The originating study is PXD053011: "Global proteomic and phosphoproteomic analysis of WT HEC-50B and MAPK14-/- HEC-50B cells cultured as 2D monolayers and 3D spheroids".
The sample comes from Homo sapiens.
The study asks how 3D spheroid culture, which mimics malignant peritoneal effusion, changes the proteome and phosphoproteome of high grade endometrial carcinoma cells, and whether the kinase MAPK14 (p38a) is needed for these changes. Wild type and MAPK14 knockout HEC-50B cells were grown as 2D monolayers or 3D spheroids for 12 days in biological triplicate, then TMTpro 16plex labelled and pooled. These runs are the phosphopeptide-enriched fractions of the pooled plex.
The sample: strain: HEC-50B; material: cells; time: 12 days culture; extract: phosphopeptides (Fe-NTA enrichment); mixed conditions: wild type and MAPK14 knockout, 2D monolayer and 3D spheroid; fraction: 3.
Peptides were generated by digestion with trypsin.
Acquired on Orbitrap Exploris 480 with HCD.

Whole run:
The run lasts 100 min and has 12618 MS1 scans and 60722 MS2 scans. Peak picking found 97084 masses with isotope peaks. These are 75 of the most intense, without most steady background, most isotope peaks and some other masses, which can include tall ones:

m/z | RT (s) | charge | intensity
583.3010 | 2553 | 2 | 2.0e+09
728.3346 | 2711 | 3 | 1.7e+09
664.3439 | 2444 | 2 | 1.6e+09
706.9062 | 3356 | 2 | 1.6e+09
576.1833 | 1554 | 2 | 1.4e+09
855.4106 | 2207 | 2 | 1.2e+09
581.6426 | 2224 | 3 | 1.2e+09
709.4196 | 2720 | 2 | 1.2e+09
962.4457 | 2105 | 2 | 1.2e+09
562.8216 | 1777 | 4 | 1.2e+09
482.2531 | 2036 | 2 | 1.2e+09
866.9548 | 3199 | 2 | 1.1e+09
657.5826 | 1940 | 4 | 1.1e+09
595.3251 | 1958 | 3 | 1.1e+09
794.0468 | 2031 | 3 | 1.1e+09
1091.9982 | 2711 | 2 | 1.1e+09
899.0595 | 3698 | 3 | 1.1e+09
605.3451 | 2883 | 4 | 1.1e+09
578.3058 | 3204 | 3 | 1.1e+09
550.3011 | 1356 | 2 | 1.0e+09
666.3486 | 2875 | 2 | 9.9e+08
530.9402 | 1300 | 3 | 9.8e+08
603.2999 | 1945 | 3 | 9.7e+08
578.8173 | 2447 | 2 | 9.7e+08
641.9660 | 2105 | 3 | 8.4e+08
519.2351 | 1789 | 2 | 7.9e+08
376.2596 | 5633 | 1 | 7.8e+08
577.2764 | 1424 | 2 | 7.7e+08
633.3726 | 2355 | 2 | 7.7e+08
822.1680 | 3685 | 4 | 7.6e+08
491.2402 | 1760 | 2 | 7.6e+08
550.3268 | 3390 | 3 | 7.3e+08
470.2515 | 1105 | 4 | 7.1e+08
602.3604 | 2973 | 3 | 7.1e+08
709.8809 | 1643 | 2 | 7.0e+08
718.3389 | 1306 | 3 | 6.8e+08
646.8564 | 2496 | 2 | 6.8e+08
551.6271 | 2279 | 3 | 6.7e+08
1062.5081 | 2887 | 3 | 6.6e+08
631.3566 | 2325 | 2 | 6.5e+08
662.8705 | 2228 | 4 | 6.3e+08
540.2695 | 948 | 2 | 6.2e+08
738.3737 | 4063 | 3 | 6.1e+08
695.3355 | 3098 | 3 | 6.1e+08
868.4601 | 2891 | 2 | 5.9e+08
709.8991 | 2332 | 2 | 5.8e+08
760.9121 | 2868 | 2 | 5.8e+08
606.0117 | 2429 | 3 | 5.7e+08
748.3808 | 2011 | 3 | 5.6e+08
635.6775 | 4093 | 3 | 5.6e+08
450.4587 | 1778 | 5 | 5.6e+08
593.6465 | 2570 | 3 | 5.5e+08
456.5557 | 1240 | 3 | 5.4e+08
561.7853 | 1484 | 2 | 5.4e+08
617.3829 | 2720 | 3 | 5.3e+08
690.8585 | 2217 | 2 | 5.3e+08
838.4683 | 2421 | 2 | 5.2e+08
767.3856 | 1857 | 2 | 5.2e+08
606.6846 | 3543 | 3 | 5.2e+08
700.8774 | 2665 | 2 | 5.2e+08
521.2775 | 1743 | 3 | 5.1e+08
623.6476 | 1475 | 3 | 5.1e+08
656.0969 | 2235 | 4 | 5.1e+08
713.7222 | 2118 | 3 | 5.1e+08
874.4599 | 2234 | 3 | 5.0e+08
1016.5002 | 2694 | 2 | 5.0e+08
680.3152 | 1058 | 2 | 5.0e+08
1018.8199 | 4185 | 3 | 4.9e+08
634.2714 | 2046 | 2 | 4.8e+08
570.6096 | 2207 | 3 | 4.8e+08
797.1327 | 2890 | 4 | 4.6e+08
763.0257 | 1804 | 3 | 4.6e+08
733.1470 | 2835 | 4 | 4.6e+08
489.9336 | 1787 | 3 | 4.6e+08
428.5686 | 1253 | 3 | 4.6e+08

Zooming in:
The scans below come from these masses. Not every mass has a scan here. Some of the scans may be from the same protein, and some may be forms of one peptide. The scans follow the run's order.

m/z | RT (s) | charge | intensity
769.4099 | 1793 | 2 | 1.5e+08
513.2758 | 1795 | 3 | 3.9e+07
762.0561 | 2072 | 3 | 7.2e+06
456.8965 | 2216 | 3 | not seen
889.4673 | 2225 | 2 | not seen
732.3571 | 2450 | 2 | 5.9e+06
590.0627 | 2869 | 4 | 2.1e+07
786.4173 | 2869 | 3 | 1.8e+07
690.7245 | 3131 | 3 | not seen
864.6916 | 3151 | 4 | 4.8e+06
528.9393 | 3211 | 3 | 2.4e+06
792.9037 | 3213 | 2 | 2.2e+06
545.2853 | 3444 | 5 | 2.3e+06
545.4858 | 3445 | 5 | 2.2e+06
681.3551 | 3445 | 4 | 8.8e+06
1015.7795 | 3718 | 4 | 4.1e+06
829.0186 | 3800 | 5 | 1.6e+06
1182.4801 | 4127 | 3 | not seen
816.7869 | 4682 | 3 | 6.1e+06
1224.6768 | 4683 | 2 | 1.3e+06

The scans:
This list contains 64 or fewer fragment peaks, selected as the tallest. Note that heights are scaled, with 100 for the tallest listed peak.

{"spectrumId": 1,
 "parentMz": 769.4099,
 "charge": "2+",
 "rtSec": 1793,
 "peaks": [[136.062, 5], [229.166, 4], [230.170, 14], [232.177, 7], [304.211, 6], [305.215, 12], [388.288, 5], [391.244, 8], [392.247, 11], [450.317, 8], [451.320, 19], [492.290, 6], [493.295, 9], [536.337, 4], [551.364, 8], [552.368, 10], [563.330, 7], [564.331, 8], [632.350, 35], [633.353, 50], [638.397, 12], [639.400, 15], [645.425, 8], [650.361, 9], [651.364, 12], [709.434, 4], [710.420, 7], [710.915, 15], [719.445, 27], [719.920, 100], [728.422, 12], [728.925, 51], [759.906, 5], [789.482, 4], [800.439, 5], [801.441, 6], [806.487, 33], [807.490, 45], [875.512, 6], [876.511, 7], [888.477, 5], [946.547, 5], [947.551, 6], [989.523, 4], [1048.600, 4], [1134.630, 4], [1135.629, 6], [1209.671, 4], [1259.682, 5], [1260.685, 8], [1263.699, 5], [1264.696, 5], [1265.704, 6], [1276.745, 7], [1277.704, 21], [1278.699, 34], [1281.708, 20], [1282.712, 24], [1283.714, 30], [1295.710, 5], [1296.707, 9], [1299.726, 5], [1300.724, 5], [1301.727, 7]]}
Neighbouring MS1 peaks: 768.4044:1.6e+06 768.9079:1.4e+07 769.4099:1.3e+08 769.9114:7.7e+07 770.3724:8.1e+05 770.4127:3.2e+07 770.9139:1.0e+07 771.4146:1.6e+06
Assigned peaks: 305.215 [tag ion], 392.247 [b1], 451.320 [y1], 493.295 [b2], 536.337 [a3], 552.368 [y2], 564.331 [b3], 633.353 [b4-H3PO4], 639.400 [y3], 789.482 [y5-H2O], 801.441 [b6-H3PO4], 807.490 [y5], 876.511 [y6-H3PO4], 888.477 [b7-H3PO4], 947.551 [y7-H3PO4], 989.523 [b8-H3PO4], 1048.600 [y8-H3PO4]
Best match: [+304.2071]-STAS[+79.9663]PASTK[+304.2071]
Conf.: confident, 99%
Not ruled out: none
Protein: MYND-type zinc finger-containing chromatin reader ZMYND8 (ZMYND8, Q9ULU4)

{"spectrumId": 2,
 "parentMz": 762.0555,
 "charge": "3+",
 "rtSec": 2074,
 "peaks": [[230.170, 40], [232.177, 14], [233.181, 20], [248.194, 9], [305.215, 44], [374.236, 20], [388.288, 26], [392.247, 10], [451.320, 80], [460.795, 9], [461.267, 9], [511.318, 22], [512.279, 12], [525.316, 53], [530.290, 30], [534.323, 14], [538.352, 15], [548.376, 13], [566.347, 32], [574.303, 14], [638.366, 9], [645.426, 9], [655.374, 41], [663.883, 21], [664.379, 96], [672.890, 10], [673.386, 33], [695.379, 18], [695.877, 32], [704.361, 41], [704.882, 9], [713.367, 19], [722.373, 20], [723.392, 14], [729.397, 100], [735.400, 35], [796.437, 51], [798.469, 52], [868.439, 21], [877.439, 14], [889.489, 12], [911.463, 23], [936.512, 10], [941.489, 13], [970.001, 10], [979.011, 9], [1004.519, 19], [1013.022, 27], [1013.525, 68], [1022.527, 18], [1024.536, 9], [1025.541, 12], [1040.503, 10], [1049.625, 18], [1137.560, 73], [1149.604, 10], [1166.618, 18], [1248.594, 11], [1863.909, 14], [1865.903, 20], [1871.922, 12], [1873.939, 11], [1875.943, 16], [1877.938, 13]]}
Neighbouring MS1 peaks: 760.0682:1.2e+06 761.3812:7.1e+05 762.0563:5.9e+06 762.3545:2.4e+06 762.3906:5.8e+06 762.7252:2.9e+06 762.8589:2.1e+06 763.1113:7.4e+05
Assigned peaks: 305.215 [tag ion], 451.320 [y1], 460.795 [b3-H3PO4²⁺], 525.316 [b4-H3PO4²⁺], 566.347 [y2], 574.303 [b4²⁺], 638.366 [b6-H3PO4²⁺], 695.877 [b7-H3PO4²⁺], 729.397 [precursor-H3PO4³⁺], 796.437 [y4], 868.439 [b10-H3PO4²⁺], 911.463 [y5], 1040.503 [y6], 1049.625 [b4-H3PO4], 1137.560 [y7], 1248.594 [y8-H2O]
Best match: [+304.2071]-S[+79.9663]K[+304.2071]NEPEDTEDK[+304.2071]
Conf.: confident, 99%
Not ruled out: none
Protein: MYND-type zinc finger-containing chromatin reader ZMYND8 (ZMYND8, Q9ULU4)

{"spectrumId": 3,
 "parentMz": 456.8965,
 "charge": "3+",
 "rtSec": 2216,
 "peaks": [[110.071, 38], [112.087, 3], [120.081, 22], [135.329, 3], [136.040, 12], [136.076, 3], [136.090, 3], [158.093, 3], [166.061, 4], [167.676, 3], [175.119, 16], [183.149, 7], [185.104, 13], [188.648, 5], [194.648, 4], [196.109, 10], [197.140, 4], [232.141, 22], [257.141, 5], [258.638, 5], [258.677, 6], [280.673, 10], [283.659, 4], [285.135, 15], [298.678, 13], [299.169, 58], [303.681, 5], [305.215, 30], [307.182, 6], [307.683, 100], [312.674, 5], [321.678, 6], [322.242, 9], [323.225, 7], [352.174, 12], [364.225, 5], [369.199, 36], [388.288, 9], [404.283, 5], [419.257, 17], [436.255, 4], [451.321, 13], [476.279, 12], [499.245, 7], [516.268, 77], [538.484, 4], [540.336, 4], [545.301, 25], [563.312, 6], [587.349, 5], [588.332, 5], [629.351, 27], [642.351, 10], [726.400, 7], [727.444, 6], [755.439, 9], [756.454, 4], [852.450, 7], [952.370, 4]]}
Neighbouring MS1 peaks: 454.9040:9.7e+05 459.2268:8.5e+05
Assigned peaks: 110.071 [imm H], 112.087 [imm R-NH3], 120.081 [imm F], 158.093 [y1-NH3], 175.119 [y1], 185.104 [y3²⁺], 232.141 [y2], 257.141 [internal FH-CO], 258.638 [y4²⁺], 285.135 [internal FH], 305.215 [tag ion], 352.174 [y3-NH3], 369.199 [y3], 419.257 [b1], 476.279 [b2], 499.245 [y4-NH3], 516.268 [y4], 545.301 [b3-H3PO4], 629.351 [y5], 642.351 [b4-H3PO4], 726.400 [y6], 755.439 [b5-H3PO4], 852.450 [y8-H3PO4]
Best match: [+304.2071]-NGS[+79.9663]PIFHGR
Conf.: confident, 99%
Not ruled out: none
Protein: Protein tyrosine phosphatase domain-containing protein 1 (PTPDC1, A2A3K4)

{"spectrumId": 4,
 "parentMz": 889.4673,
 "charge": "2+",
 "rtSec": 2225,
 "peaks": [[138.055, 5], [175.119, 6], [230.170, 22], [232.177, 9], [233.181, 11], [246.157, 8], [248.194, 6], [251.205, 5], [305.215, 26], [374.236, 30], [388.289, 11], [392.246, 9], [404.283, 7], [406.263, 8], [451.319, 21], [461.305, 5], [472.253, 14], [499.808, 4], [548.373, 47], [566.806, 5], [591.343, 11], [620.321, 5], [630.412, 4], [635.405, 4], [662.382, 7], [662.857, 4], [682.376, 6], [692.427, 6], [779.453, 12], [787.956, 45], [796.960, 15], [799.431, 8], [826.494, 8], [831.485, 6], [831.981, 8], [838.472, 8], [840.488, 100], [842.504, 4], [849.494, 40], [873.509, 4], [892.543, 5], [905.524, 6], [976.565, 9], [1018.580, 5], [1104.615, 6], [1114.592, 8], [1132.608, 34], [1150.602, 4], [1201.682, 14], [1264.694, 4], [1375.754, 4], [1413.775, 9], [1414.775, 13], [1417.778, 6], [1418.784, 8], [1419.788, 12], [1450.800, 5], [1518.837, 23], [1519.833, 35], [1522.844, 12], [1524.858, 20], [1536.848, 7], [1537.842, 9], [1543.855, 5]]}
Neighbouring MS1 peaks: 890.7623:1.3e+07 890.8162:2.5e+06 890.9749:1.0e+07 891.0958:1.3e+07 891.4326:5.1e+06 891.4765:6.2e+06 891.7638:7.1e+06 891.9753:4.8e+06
Assigned peaks: 305.215 [tag ion], 406.263 [b1], 451.319 [y1], 548.373 [y2], 591.343 [b3], 635.405 [y3], 662.382 [b4], 692.427 [y4], 779.453 [y5], 840.488 [precursor-H3PO4²⁺], 892.543 [y6], 1018.580 [y8-H3PO4]
Best match: [+304.2071]-TGQAGS[+79.9663]LSGSPK[+304.2071]
Conf.: confident, 99%
Not ruled out: none
Protein: MYND-type zinc finger-containing chromatin reader ZMYND8 (ZMYND8, Q9ULU4)

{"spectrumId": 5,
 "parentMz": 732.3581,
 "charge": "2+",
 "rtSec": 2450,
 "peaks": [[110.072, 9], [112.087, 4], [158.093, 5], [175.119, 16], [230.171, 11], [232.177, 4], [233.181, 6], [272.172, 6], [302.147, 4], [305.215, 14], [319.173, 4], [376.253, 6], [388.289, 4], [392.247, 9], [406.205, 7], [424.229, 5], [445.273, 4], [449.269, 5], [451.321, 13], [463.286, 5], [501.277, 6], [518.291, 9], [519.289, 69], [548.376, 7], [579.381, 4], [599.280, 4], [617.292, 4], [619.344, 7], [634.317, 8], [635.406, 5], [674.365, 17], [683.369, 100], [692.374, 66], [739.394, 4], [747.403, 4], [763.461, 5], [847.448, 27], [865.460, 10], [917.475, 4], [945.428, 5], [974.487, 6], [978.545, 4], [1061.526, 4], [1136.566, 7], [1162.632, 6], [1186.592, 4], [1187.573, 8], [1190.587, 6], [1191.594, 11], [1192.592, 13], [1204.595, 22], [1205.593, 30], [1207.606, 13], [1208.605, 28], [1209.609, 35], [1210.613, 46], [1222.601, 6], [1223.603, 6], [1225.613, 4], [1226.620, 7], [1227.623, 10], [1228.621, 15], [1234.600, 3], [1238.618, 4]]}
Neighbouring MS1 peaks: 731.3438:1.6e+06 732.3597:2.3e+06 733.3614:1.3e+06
Assigned peaks: 112.087 [imm R-NH3], 158.093 [y1-NH3], 175.119 [y1], 302.147 [y3-NH3], 305.215 [tag ion], 319.173 [y3], 392.247 [b1], 406.205 [y4], 449.269 [b2], 501.277 [y5-H2O], 518.291 [b3-H3PO4], 519.289 [y5], 617.292 [y6-NH3], 619.344 [b4-H3PO4], 634.317 [y6], 683.369 [precursor-H3PO4²⁺], 747.403 [y7], 847.448 [b6-H3PO4], 917.475 [y9-H3PO4], 945.428 [b6], 974.487 [y10-H3PO4]
Best match: [+304.2071]-SGS[+79.9663]TLDLSGSR
Conf.: fairly confident, 85%
Not ruled out: [+304.2071]-SGST[+79.9663]LDLSGSR (doubtful, 15%)
Protein: MYND-type zinc finger-containing chromatin reader ZMYND8 (ZMYND8, Q9ULU4)

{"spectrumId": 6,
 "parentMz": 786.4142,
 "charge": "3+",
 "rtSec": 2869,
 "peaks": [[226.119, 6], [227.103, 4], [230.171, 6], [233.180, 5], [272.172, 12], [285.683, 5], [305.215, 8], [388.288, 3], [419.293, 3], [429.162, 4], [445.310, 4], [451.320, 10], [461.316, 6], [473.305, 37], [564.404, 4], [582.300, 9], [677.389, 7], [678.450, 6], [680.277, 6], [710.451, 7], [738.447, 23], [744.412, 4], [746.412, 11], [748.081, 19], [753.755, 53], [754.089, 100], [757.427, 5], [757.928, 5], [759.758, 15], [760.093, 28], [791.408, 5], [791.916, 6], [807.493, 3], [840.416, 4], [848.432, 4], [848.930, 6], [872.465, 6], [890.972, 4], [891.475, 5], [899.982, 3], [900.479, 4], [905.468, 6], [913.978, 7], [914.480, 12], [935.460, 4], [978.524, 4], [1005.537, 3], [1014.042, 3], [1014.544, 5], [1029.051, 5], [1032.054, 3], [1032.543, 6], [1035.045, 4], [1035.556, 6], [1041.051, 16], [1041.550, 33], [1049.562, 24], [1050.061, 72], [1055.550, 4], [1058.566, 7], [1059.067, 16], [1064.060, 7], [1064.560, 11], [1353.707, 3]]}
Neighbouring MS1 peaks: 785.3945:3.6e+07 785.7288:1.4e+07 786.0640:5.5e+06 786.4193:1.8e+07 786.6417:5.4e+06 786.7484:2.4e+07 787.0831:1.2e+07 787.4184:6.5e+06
Assigned peaks: 305.215 [tag ion], 451.320 [y1], 461.316 [b1], 564.404 [y2], 677.389 [b3], 678.450 [y3], 746.412 [b4-H3PO4], 753.755 [precursor-H3PO4³⁺], 754.089 [precursor-H3PO4³⁺ 13C], 757.427 [y9²⁺], 757.928 [y9²⁺ 13C], 791.408 [b10-H3PO4²⁺], 791.916 [b10-H3PO4²⁺ 13C], 807.493 [y4], 848.432 [b11-H3PO4²⁺], 848.930 [b11-H3PO4²⁺ 13C], 899.982 [y12-H3PO4²⁺], 900.479 [y12-H3PO4²⁺ 13C]
Best match: [+304.2071]-RSES[+79.9663]FRFQQENLK[+304.2071]
Conf.: fairly confident, 90%
Not ruled out: [+304.2071]-RS[+79.9663]ESFRFQQENLK[+304.2071] (doubtful, 5%)
Protein: Phosphoinositide 3-kinase adapter protein 1 (PIK3AP1, Q6ZUJ8)

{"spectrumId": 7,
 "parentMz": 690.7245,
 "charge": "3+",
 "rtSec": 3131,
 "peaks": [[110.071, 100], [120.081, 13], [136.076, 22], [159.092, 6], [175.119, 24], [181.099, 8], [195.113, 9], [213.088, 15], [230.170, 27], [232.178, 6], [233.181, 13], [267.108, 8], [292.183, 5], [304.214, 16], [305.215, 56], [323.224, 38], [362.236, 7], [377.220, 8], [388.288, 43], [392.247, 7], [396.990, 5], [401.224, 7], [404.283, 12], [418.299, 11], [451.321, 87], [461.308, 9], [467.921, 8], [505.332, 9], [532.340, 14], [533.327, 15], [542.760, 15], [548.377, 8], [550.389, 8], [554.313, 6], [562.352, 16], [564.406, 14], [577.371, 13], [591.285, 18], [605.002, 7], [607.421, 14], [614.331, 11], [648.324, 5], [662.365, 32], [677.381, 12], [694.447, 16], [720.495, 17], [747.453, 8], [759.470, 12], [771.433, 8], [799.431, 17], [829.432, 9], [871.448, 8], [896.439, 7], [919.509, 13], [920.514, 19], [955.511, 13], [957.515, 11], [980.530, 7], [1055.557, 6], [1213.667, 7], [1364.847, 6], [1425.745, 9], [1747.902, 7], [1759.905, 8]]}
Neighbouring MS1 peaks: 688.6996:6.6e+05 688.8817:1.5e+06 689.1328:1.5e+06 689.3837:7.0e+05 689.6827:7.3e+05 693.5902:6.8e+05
Assigned peaks: 175.119 [y1], 304.214 [y2²⁺], 305.215 [tag ion], 362.236 [b1], 461.308 [b2], 532.340 [b3], 607.421 [y2], 759.470 [b5], 980.530 [y5], 1425.745 [y9]
Best match: [+304.2071]-GVAINMVTEEDK[+304.2071]R
Conf.: fairly confident, 85%
Not ruled out: something else (doubtful, 15%)
Protein: Eukaryotic initiation factor 4A-I (EIF4A1, P60842)

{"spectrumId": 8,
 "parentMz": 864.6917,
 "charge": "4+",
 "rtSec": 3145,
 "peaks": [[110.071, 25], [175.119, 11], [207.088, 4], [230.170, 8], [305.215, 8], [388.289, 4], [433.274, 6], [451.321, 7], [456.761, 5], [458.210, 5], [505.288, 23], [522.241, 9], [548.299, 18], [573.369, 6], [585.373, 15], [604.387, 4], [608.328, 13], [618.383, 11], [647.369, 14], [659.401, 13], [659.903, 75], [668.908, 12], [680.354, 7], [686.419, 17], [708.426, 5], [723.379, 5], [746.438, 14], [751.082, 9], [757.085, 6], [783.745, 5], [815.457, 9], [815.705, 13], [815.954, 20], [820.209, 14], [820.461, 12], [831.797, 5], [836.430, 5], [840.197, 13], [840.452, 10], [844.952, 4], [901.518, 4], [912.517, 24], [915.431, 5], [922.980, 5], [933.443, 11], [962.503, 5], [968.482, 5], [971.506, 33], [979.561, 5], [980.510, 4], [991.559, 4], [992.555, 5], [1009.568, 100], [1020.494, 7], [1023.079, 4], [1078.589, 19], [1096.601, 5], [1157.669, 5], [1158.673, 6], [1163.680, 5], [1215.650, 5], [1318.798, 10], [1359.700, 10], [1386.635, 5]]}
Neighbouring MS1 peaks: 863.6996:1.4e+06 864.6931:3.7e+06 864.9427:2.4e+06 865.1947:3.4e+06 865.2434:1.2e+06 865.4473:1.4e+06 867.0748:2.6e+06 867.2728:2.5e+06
Assigned peaks: 110.071 [imm H], 175.119 [y1], 305.215 [tag ion], 433.274 [b1], 456.761 [y8²⁺], 505.288 [y9²⁺], 548.299 [b2], 585.373 [y5], 608.328 [y11-H3PO4²⁺], 618.383 [b6²⁺], 647.369 [b3], 659.903 [b7-H3PO4²⁺], 680.354 [y13-H3PO4²⁺], 686.419 [y6], 708.426 [b8-H3PO4²⁺], 746.438 [b4], 815.457 [y7], 840.197 [precursor-H3PO4⁴⁺], 840.452 [b10-H2O²⁺], 901.518 [b12-H3PO4²⁺], 912.517 [y8], 922.980 [y18-H3PO4²⁺], 971.506 [y19-H3PO4²⁺], 979.561 [b14-H3PO4²⁺], 991.559 [y9-H2O], 992.555 [y9-H2O 13C], 1009.568 [y9], 1020.494 [y19²⁺], 1023.079 [b15-H3PO4²⁺], 1078.589 [y10-H3PO4], 1215.650 [y11-H3PO4], 1318.798 [b7-H3PO4], 1359.700 [y13-H3PO4]
Best match: [+304.2071]-QDVVGK[+304.2071]T[+79.9663]PPSTTVGSHS[+79.9663]PPETPVLTR
Conf.: confident, 99%
Not ruled out: none
Protein: MYND-type zinc finger-containing chromatin reader ZMYND8 (ZMYND8, Q9ULU4)

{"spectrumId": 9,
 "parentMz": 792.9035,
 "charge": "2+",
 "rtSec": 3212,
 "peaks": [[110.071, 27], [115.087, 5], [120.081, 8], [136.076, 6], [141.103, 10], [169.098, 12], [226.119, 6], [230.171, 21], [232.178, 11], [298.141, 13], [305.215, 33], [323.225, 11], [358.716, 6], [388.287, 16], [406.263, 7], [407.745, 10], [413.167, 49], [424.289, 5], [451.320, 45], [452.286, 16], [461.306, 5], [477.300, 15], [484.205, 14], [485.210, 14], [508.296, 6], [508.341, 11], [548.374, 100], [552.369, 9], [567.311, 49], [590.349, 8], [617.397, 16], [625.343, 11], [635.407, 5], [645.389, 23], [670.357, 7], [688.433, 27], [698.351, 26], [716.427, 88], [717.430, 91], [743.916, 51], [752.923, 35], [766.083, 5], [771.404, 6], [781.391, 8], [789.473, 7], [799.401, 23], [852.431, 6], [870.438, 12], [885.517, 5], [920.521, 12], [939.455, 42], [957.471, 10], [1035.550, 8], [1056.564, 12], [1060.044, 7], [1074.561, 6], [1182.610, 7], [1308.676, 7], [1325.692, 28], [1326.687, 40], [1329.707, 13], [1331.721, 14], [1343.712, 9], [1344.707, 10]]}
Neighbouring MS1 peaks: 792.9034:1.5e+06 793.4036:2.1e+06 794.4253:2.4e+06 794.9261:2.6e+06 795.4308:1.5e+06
Assigned peaks: 120.081 [imm F], 305.215 [tag ion], 424.289 [a1], 451.320 [y1], 452.286 [b1], 548.374 [y2], 567.311 [b2], 617.397 [y3-H3PO4], 670.357 [a3], 688.433 [y4-H3PO4], 698.351 [b3], 743.916 [precursor-H3PO4²⁺], 771.404 [a4], 781.391 [b4-H2O], 789.473 [y5-H3PO4], 799.401 [b4], 852.431 [b5-H2O], 870.438 [b5], 920.521 [y6-H3PO4], 939.455 [b6-H3PO4], 1035.550 [y7-H3PO4]
Best match: [+304.2071]-FDMTAS[+79.9663]PK[+304.2071]
Conf.: confident, 99%
Not ruled out: none
Protein: MYND-type zinc finger-containing chromatin reader ZMYND8 (ZMYND8, Q9ULU4)

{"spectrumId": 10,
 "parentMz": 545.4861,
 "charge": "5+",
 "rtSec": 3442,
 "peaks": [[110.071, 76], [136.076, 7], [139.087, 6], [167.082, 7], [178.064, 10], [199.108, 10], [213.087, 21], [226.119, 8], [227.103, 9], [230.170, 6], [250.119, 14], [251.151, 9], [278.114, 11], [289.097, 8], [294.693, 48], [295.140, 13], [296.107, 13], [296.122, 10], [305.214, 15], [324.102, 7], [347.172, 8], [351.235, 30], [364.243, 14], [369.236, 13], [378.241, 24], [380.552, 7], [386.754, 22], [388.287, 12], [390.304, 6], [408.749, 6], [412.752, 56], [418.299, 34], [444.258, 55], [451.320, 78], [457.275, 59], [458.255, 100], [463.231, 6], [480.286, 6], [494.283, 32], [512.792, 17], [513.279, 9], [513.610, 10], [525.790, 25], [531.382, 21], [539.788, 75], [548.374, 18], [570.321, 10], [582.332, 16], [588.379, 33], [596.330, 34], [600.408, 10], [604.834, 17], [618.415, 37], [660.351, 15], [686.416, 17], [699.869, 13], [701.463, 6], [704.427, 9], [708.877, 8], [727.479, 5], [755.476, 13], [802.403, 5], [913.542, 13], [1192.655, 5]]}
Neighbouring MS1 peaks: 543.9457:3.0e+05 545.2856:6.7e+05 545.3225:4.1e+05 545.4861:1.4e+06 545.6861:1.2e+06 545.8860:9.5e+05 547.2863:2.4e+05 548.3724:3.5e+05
Assigned peaks: 110.071 [imm H], 136.076 [imm Y], 199.108 [internal PE-CO], 213.087 [internal PD], 226.119 [internal PQ], 227.103 [internal PE], 251.151 [internal LH], 294.693 [y2²⁺], 296.107 [internal C[+57.0215]Y-CO], 305.214 [tag ion], 324.102 [internal C[+57.0215]Y], 351.235 [y3²⁺], 369.236 [b4-H2O²⁺], 378.241 [b4²⁺], 380.552 [y7³⁺], 390.304 [a1], 408.749 [y4²⁺], 418.299 [b1], 451.320 [y1], 457.275 [y5²⁺], 458.255 [b5²⁺], 463.231 [internal PDLH], 512.792 [y6-H2O²⁺], 513.279 [y6-NH3²⁺], 531.382 [b2], 539.788 [b6²⁺], 570.321 [y7²⁺], 588.379 [y2], 596.330 [b7²⁺], 600.408 [b3-H2O], 604.834 [y8-H3PO4²⁺], 618.415 [b3], 701.463 [y3], 727.479 [a4], 755.476 [b4], 913.542 [y5]
Best match: [+304.2071]-LISHC[+57.0215]YIPQS[+79.9663]PEPDLHK[+304.2071] via the M+1 peak
Conf.: confident, 99%
Not ruled out: none
Protein: Protein tyrosine phosphatase domain-containing protein 1 (PTPDC1, A2A3K4)

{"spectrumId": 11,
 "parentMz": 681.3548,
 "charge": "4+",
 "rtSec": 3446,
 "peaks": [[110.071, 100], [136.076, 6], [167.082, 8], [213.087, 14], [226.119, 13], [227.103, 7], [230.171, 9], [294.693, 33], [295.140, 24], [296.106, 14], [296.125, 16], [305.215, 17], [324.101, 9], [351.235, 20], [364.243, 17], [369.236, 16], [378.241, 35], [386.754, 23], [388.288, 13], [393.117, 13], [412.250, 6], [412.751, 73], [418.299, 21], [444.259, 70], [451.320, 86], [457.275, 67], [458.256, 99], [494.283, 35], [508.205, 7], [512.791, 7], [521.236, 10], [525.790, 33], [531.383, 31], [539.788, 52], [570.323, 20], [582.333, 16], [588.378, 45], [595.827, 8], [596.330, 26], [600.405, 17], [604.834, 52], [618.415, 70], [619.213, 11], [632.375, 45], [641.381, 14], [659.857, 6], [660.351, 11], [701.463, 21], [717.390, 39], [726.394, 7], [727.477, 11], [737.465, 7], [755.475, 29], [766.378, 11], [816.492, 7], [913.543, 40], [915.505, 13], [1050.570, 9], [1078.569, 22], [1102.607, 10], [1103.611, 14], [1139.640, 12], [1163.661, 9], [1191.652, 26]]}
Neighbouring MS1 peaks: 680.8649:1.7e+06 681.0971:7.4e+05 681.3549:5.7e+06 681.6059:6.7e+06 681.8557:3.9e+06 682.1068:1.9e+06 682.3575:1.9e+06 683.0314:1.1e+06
Assigned peaks: 110.071 [imm H], 136.076 [imm Y], 213.087 [internal PD], 226.119 [internal PQ], 227.103 [internal PE], 294.693 [y2²⁺], 296.106 [internal C[+57.0215]Y-CO], 305.215 [tag ion], 324.101 [internal C[+57.0215]Y], 351.235 [y3²⁺], 369.236 [b4-H2O²⁺], 378.241 [b4²⁺], 393.117 [internal PQS[+79.9663]], 418.299 [b1], 451.320 [y1], 457.275 [y5²⁺], 458.256 [b5²⁺], 512.791 [y6-H2O²⁺], 531.383 [b2], 539.788 [b6²⁺], 570.323 [y7²⁺], 588.378 [y2], 596.330 [b7²⁺], 600.405 [b3-H2O], 604.834 [y8-H3PO4²⁺], 618.415 [b3], 619.213 [internal PQS[+79.9663]PE], 701.463 [y3], 717.390 [y10-H3PO4²⁺], 727.477 [a4], 737.465 [b4-H2O], 755.475 [b4], 766.378 [y10²⁺], 816.492 [y4], 913.543 [y5], 915.505 [b5], 1050.570 [a6], 1078.569 [b6], 1139.640 [y7], 1163.661 [a7], 1191.652 [b7]
Best match: [+304.2071]-LISHC[+57.0215]YIPQS[+79.9663]PEPDLHK[+304.2071]
Conf.: confident, 99%
Not ruled out: none
Protein: Protein tyrosine phosphatase domain-containing protein 1 (PTPDC1, A2A3K4)

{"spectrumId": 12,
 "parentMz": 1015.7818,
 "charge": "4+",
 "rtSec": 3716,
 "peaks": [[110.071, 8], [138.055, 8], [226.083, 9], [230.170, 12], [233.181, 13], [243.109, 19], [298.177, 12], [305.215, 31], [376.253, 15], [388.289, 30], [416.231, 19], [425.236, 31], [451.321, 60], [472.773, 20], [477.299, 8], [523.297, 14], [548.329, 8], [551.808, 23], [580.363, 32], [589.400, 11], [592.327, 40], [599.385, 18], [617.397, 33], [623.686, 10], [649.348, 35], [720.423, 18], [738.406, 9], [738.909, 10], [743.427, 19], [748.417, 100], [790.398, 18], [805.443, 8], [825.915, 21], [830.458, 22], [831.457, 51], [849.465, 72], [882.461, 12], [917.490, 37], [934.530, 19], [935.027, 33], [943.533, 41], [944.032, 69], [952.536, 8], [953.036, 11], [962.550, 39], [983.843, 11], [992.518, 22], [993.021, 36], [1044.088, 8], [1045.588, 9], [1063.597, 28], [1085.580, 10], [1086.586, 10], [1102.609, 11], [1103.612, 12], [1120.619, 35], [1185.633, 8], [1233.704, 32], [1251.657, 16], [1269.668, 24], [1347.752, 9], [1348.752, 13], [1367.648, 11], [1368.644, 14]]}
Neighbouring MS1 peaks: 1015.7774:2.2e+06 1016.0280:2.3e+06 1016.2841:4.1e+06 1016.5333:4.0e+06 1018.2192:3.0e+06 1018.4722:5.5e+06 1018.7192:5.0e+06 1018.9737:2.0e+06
Assigned peaks: 243.109 [internal NQ], 298.177 [internal SLP], 305.215 [tag ion], 376.253 [b1], 451.321 [y1], 477.299 [b2], 580.363 [y2], 592.327 [b3], 599.385 [internal PSK[+304.2071]-H2O], 617.397 [internal PSK[+304.2071]], 649.348 [b4], 720.423 [a5], 743.427 [y3], 748.417 [b5], 830.458 [y4], 831.457 [b6-H2O], 849.465 [b6], 917.490 [y5], 943.533 [y12-H3PO4²⁺], 944.032 [y12-H3PO4²⁺ 13C], 962.550 [b7], 992.518 [y12²⁺], 993.021 [y12²⁺ 13C], 1045.588 [b8-H2O], 1063.597 [b8], 1085.580 [y7-H3PO4], 1086.586 [y7-H3PO4 13C], 1102.609 [b9-H2O], 1103.612 [b9-H2O 13C], 1120.619 [b9], 1233.704 [b10], 1269.668 [y9-H3PO4], 1347.752 [b11], 1348.752 [b11 13C], 1367.648 [y9], 1368.644 [y9 13C]
Best match: [+304.2071]-ATDGVTLTGINQTGDQSLPSK[+304.2071]PSS[+79.9663]VSSYEK[+304.2071]
Conf.: fairly confident, 85%
Not ruled out: [+304.2071]-ATDGVTLTGINQTGDQSLPSK[+304.2071]PS[+79.9663]SVSSYEK[+304.2071] (doubtful, 15%)
Protein: Isoform 2 of Protein kinase C and casein kinase substrate in neurons protein 2 (PACSIN2, Q9UNF0-2)

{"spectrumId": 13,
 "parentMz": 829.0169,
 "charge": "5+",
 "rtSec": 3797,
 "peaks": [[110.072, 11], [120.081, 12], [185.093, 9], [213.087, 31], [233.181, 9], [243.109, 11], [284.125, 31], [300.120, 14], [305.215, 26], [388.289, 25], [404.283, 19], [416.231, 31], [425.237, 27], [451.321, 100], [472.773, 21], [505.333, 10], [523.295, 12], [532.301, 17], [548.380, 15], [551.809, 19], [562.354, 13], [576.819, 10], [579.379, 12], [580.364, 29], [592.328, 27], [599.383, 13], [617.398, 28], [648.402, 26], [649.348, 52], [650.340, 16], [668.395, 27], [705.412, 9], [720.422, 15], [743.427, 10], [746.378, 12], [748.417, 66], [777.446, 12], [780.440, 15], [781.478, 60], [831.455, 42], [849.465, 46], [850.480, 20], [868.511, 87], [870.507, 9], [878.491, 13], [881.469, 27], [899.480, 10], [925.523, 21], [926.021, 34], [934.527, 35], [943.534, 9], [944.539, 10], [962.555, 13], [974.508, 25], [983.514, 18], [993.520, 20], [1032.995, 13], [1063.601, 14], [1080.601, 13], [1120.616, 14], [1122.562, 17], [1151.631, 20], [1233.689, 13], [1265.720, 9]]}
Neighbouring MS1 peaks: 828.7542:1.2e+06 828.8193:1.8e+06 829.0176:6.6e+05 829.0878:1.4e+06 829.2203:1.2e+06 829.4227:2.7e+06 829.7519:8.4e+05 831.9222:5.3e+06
Assigned peaks: 305.215 [tag ion], 451.321 [y1], 562.354 [y2-H2O], 580.364 [y2], 592.328 [b3], 599.383 [internal PSK[+304.2071]-H2O], 617.398 [internal PSK[+304.2071]], 649.348 [b4], 720.422 [a5], 743.427 [y3], 748.417 [b5], 831.455 [b6-H2O], 849.465 [b6], 899.480 [y5-H3PO4], 944.539 [b7-H2O], 962.555 [b7], 983.514 [y12-H3PO4²⁺], 1063.601 [b8], 1120.616 [b9]
Best match: [+304.2071]-ATDGVTLTGINQTGDQSLPSK[+304.2071]PS[+79.9663]SVS[+79.9663]SYEK[+304.2071] via the M+1 peak
Conf.: doubtful, 15%
Not ruled out: [+304.2071]-ATDGVTLTGINQTGDQSLPSK[+304.2071]PS[+79.9663]SVSS[+79.9663]YEK[+304.2071] via the M+1 peak (doubtful, 15%); [+304.2071]-ATDGVTLTGINQTGDQSLPSK[+304.2071]PSS[+79.9663]VS[+79.9663]SYEK[+304.2071] via the M+1 peak (doubtful, 10%); [+304.2071]-ATDGVTLTGINQTGDQSLPSK[+304.2071]PSS[+79.9663]VSS[+79.9663]YEK[+304.2071] via the M+1 peak (doubtful, 10%); something else (tentative, 50%)
Protein: Isoform 2 of Protein kinase C and casein kinase substrate in neurons protein 2 (PACSIN2, Q9UNF0-2), if the peptide is right

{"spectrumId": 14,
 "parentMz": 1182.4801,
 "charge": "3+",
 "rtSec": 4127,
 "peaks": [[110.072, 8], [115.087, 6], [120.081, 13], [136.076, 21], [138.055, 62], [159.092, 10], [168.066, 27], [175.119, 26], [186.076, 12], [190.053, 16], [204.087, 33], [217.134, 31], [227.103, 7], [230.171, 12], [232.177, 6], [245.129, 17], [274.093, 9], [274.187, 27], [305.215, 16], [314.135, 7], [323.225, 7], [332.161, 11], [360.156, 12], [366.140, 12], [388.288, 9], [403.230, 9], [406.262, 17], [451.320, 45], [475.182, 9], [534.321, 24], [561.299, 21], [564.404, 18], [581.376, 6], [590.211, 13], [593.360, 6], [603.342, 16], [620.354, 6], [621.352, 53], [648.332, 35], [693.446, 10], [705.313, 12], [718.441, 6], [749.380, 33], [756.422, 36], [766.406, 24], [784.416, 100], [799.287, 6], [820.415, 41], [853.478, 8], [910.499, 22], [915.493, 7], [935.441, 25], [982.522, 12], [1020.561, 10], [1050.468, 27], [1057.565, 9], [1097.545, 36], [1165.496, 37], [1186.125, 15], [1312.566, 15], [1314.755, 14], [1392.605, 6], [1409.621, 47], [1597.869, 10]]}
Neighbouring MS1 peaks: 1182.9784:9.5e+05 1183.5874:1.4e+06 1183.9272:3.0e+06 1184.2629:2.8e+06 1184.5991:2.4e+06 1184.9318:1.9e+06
Assigned peaks: 120.081 [imm F], 175.119 [y1], 274.187 [y2], 305.215 [tag ion], 360.156 [internal PFD], 403.230 [y3], 475.182 [internal PFDD], 561.299 [y5], 590.211 [internal PFDDD], 648.332 [y6], 705.313 [y13²⁺], 749.380 [y7], 820.415 [y8], 935.441 [y9], 1050.468 [y10], 1165.496 [y11], 1312.566 [y12], 1409.621 [y13]
Best match: [+304.2071]-DESNNPFS[+79.9663]STDANGDSNPFDDDATSGTEVR
Conf.: tentative, 40%
Not ruled out: [+304.2071]-DES[+79.9663]NNPFSSTDANGDSNPFDDDATSGTEVR (doubtful, 30%); [+304.2071]-DESNNPFSS[+79.9663]TDANGDSNPFDDDATSGTEVR (doubtful, 15%); something else (doubtful, 15%)
Protein: Isoform 2 of Protein kinase C and casein kinase substrate in neurons protein 2 (PACSIN2, Q9UNF0-2) (or a close relative), if the peptide is right

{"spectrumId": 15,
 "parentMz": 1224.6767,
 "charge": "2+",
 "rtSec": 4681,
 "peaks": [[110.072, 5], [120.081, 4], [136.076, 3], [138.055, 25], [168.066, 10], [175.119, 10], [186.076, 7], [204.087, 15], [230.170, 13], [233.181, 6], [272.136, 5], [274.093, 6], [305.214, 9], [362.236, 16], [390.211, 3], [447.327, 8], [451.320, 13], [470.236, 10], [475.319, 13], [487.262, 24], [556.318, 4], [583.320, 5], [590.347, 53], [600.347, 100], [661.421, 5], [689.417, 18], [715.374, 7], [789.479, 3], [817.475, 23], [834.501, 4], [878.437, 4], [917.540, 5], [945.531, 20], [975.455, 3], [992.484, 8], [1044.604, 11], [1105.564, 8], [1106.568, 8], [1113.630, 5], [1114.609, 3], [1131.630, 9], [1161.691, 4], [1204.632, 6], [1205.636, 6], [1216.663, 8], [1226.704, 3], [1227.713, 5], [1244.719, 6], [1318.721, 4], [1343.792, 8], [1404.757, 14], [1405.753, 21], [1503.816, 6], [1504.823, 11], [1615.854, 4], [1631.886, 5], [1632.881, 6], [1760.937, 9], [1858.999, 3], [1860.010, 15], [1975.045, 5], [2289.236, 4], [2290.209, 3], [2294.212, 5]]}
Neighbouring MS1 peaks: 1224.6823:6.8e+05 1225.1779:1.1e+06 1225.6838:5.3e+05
Assigned peaks: 136.076 [imm Y], 175.119 [y1], 272.136 [y2-NH3], 305.214 [tag ion], 362.236 [b1], 390.211 [y3], 447.327 [a2], 470.236 [y4-NH3], 475.319 [b2], 487.262 [y4], 583.320 [y5-NH3], 590.347 [b3], 600.347 [y5], 661.421 [a4], 689.417 [b4], 715.374 [y6], 789.479 [a5], 817.475 [b5], 878.437 [y7], 917.540 [a6], 945.531 [b6], 975.455 [y8-NH3], 992.484 [y8], 1044.604 [b7], 1105.564 [y9], 1106.568 [y9 13C], 1113.630 [b8-H2O], 1114.609 [b8-NH3], 1131.630 [b8], 1204.632 [y10], 1205.636 [y10 13C], 1226.704 [b9-H2O], 1244.719 [b9], 1343.792 [b10], 1404.757 [y12], 1405.753 [y12 13C], 1503.816 [y13], 1631.886 [y14], 1632.881 [y14 13C], 1858.999 [y16]
Best match: [+304.2071]-GIDVQQVSLVINYDLPTNR
Conf.: confident, 99%
Not ruled out: none
Protein: Eukaryotic initiation factor 4A-I (EIF4A1, P60842) (or a close relative)

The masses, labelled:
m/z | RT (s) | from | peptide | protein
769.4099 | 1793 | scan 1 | [+304.2071]-STAS[+79.9663]PASTK[+304.2071] | ZMYND8
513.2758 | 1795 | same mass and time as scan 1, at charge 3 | [+304.2071]-STAS[+79.9663]PASTK[+304.2071] | ZMYND8
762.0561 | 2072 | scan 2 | [+304.2071]-S[+79.9663]K[+304.2071]NEPEDTEDK[+304.2071] | ZMYND8
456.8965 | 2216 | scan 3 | [+304.2071]-NGS[+79.9663]PIFHGR | PTPDC1
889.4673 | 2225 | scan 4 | [+304.2071]-TGQAGS[+79.9663]LSGSPK[+304.2071] | ZMYND8
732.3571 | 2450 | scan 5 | [+304.2071]-SGS[+79.9663]TLDLSGSR (site uncertain) | ZMYND8
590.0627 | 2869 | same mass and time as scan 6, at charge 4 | [+304.2071]-RSES[+79.9663]FRFQQENLK[+304.2071] (site uncertain) | PIK3AP1
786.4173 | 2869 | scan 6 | [+304.2071]-RSES[+79.9663]FRFQQENLK[+304.2071] (site uncertain) | PIK3AP1
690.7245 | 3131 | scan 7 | [+304.2071]-GVAINMVTEEDK[+304.2071]R | EIF4A1
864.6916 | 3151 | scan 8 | [+304.2071]-QDVVGK[+304.2071]T[+79.9663]PPSTTVGSHS[+79.9663]PPETPVLTR | ZMYND8
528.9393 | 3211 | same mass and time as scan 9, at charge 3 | [+304.2071]-FDMTAS[+79.9663]PK[+304.2071] | ZMYND8
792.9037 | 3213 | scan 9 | [+304.2071]-FDMTAS[+79.9663]PK[+304.2071] | ZMYND8
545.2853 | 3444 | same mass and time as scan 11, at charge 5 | [+304.2071]-LISHC[+57.0215]YIPQS[+79.9663]PEPDLHK[+304.2071] | PTPDC1
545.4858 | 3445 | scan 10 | [+304.2071]-LISHC[+57.0215]YIPQS[+79.9663]PEPDLHK[+304.2071] via the M+1 peak | PTPDC1
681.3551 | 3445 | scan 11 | [+304.2071]-LISHC[+57.0215]YIPQS[+79.9663]PEPDLHK[+304.2071] | PTPDC1
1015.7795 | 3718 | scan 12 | [+304.2071]-ATDGVTLTGINQTGDQSLPSK[+304.2071]PSS[+79.9663]VSSYEK[+304.2071] (site uncertain) | PACSIN2
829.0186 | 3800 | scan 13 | [+304.2071]-ATDGVTLTGINQTGDQSLPSK[+304.2071]PS[+79.9663]SVS[+79.9663]SYEK[+304.2071] via the M+1 peak (only a guess) | PACSIN2, if the peptide is right
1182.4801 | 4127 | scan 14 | [+304.2071]-DESNNPFS[+79.9663]STDANGDSNPFDDDATSGTEVR (only a guess) | PACSIN2 (or a close relative), if the peptide is right
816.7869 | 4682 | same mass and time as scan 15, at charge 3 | [+304.2071]-GIDVQQVSLVINYDLPTNR | EIF4A1 (or a close relative)
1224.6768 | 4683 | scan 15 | [+304.2071]-GIDVQQVSLVINYDLPTNR | EIF4A1 (or a close relative)

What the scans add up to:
- Scans 1, 2, 4, 5, 8 and 9: 6 peptides of MYND-type zinc finger-containing chromatin reader ZMYND8 (ZMYND8, Q9ULU4). These scans cover residues 401-408, 472-492, 610-620, 740-765 and 1117-1127 of its 1186 residues.
- Scans 3, 10 and 11: 2 peptides of Protein tyrosine phosphatase domain-containing protein 1 (PTPDC1, A2A3K4). These scans cover residues 429-445 and 470-478 of its 754 residues.
- Scans 7 and 15: 2 peptides of Eukaryotic initiation factor 4A-I (EIF4A1, P60842). These scans cover residues 335-353 and 370-382 of its 406 residues. 1 of the peptides could also come from a close relative.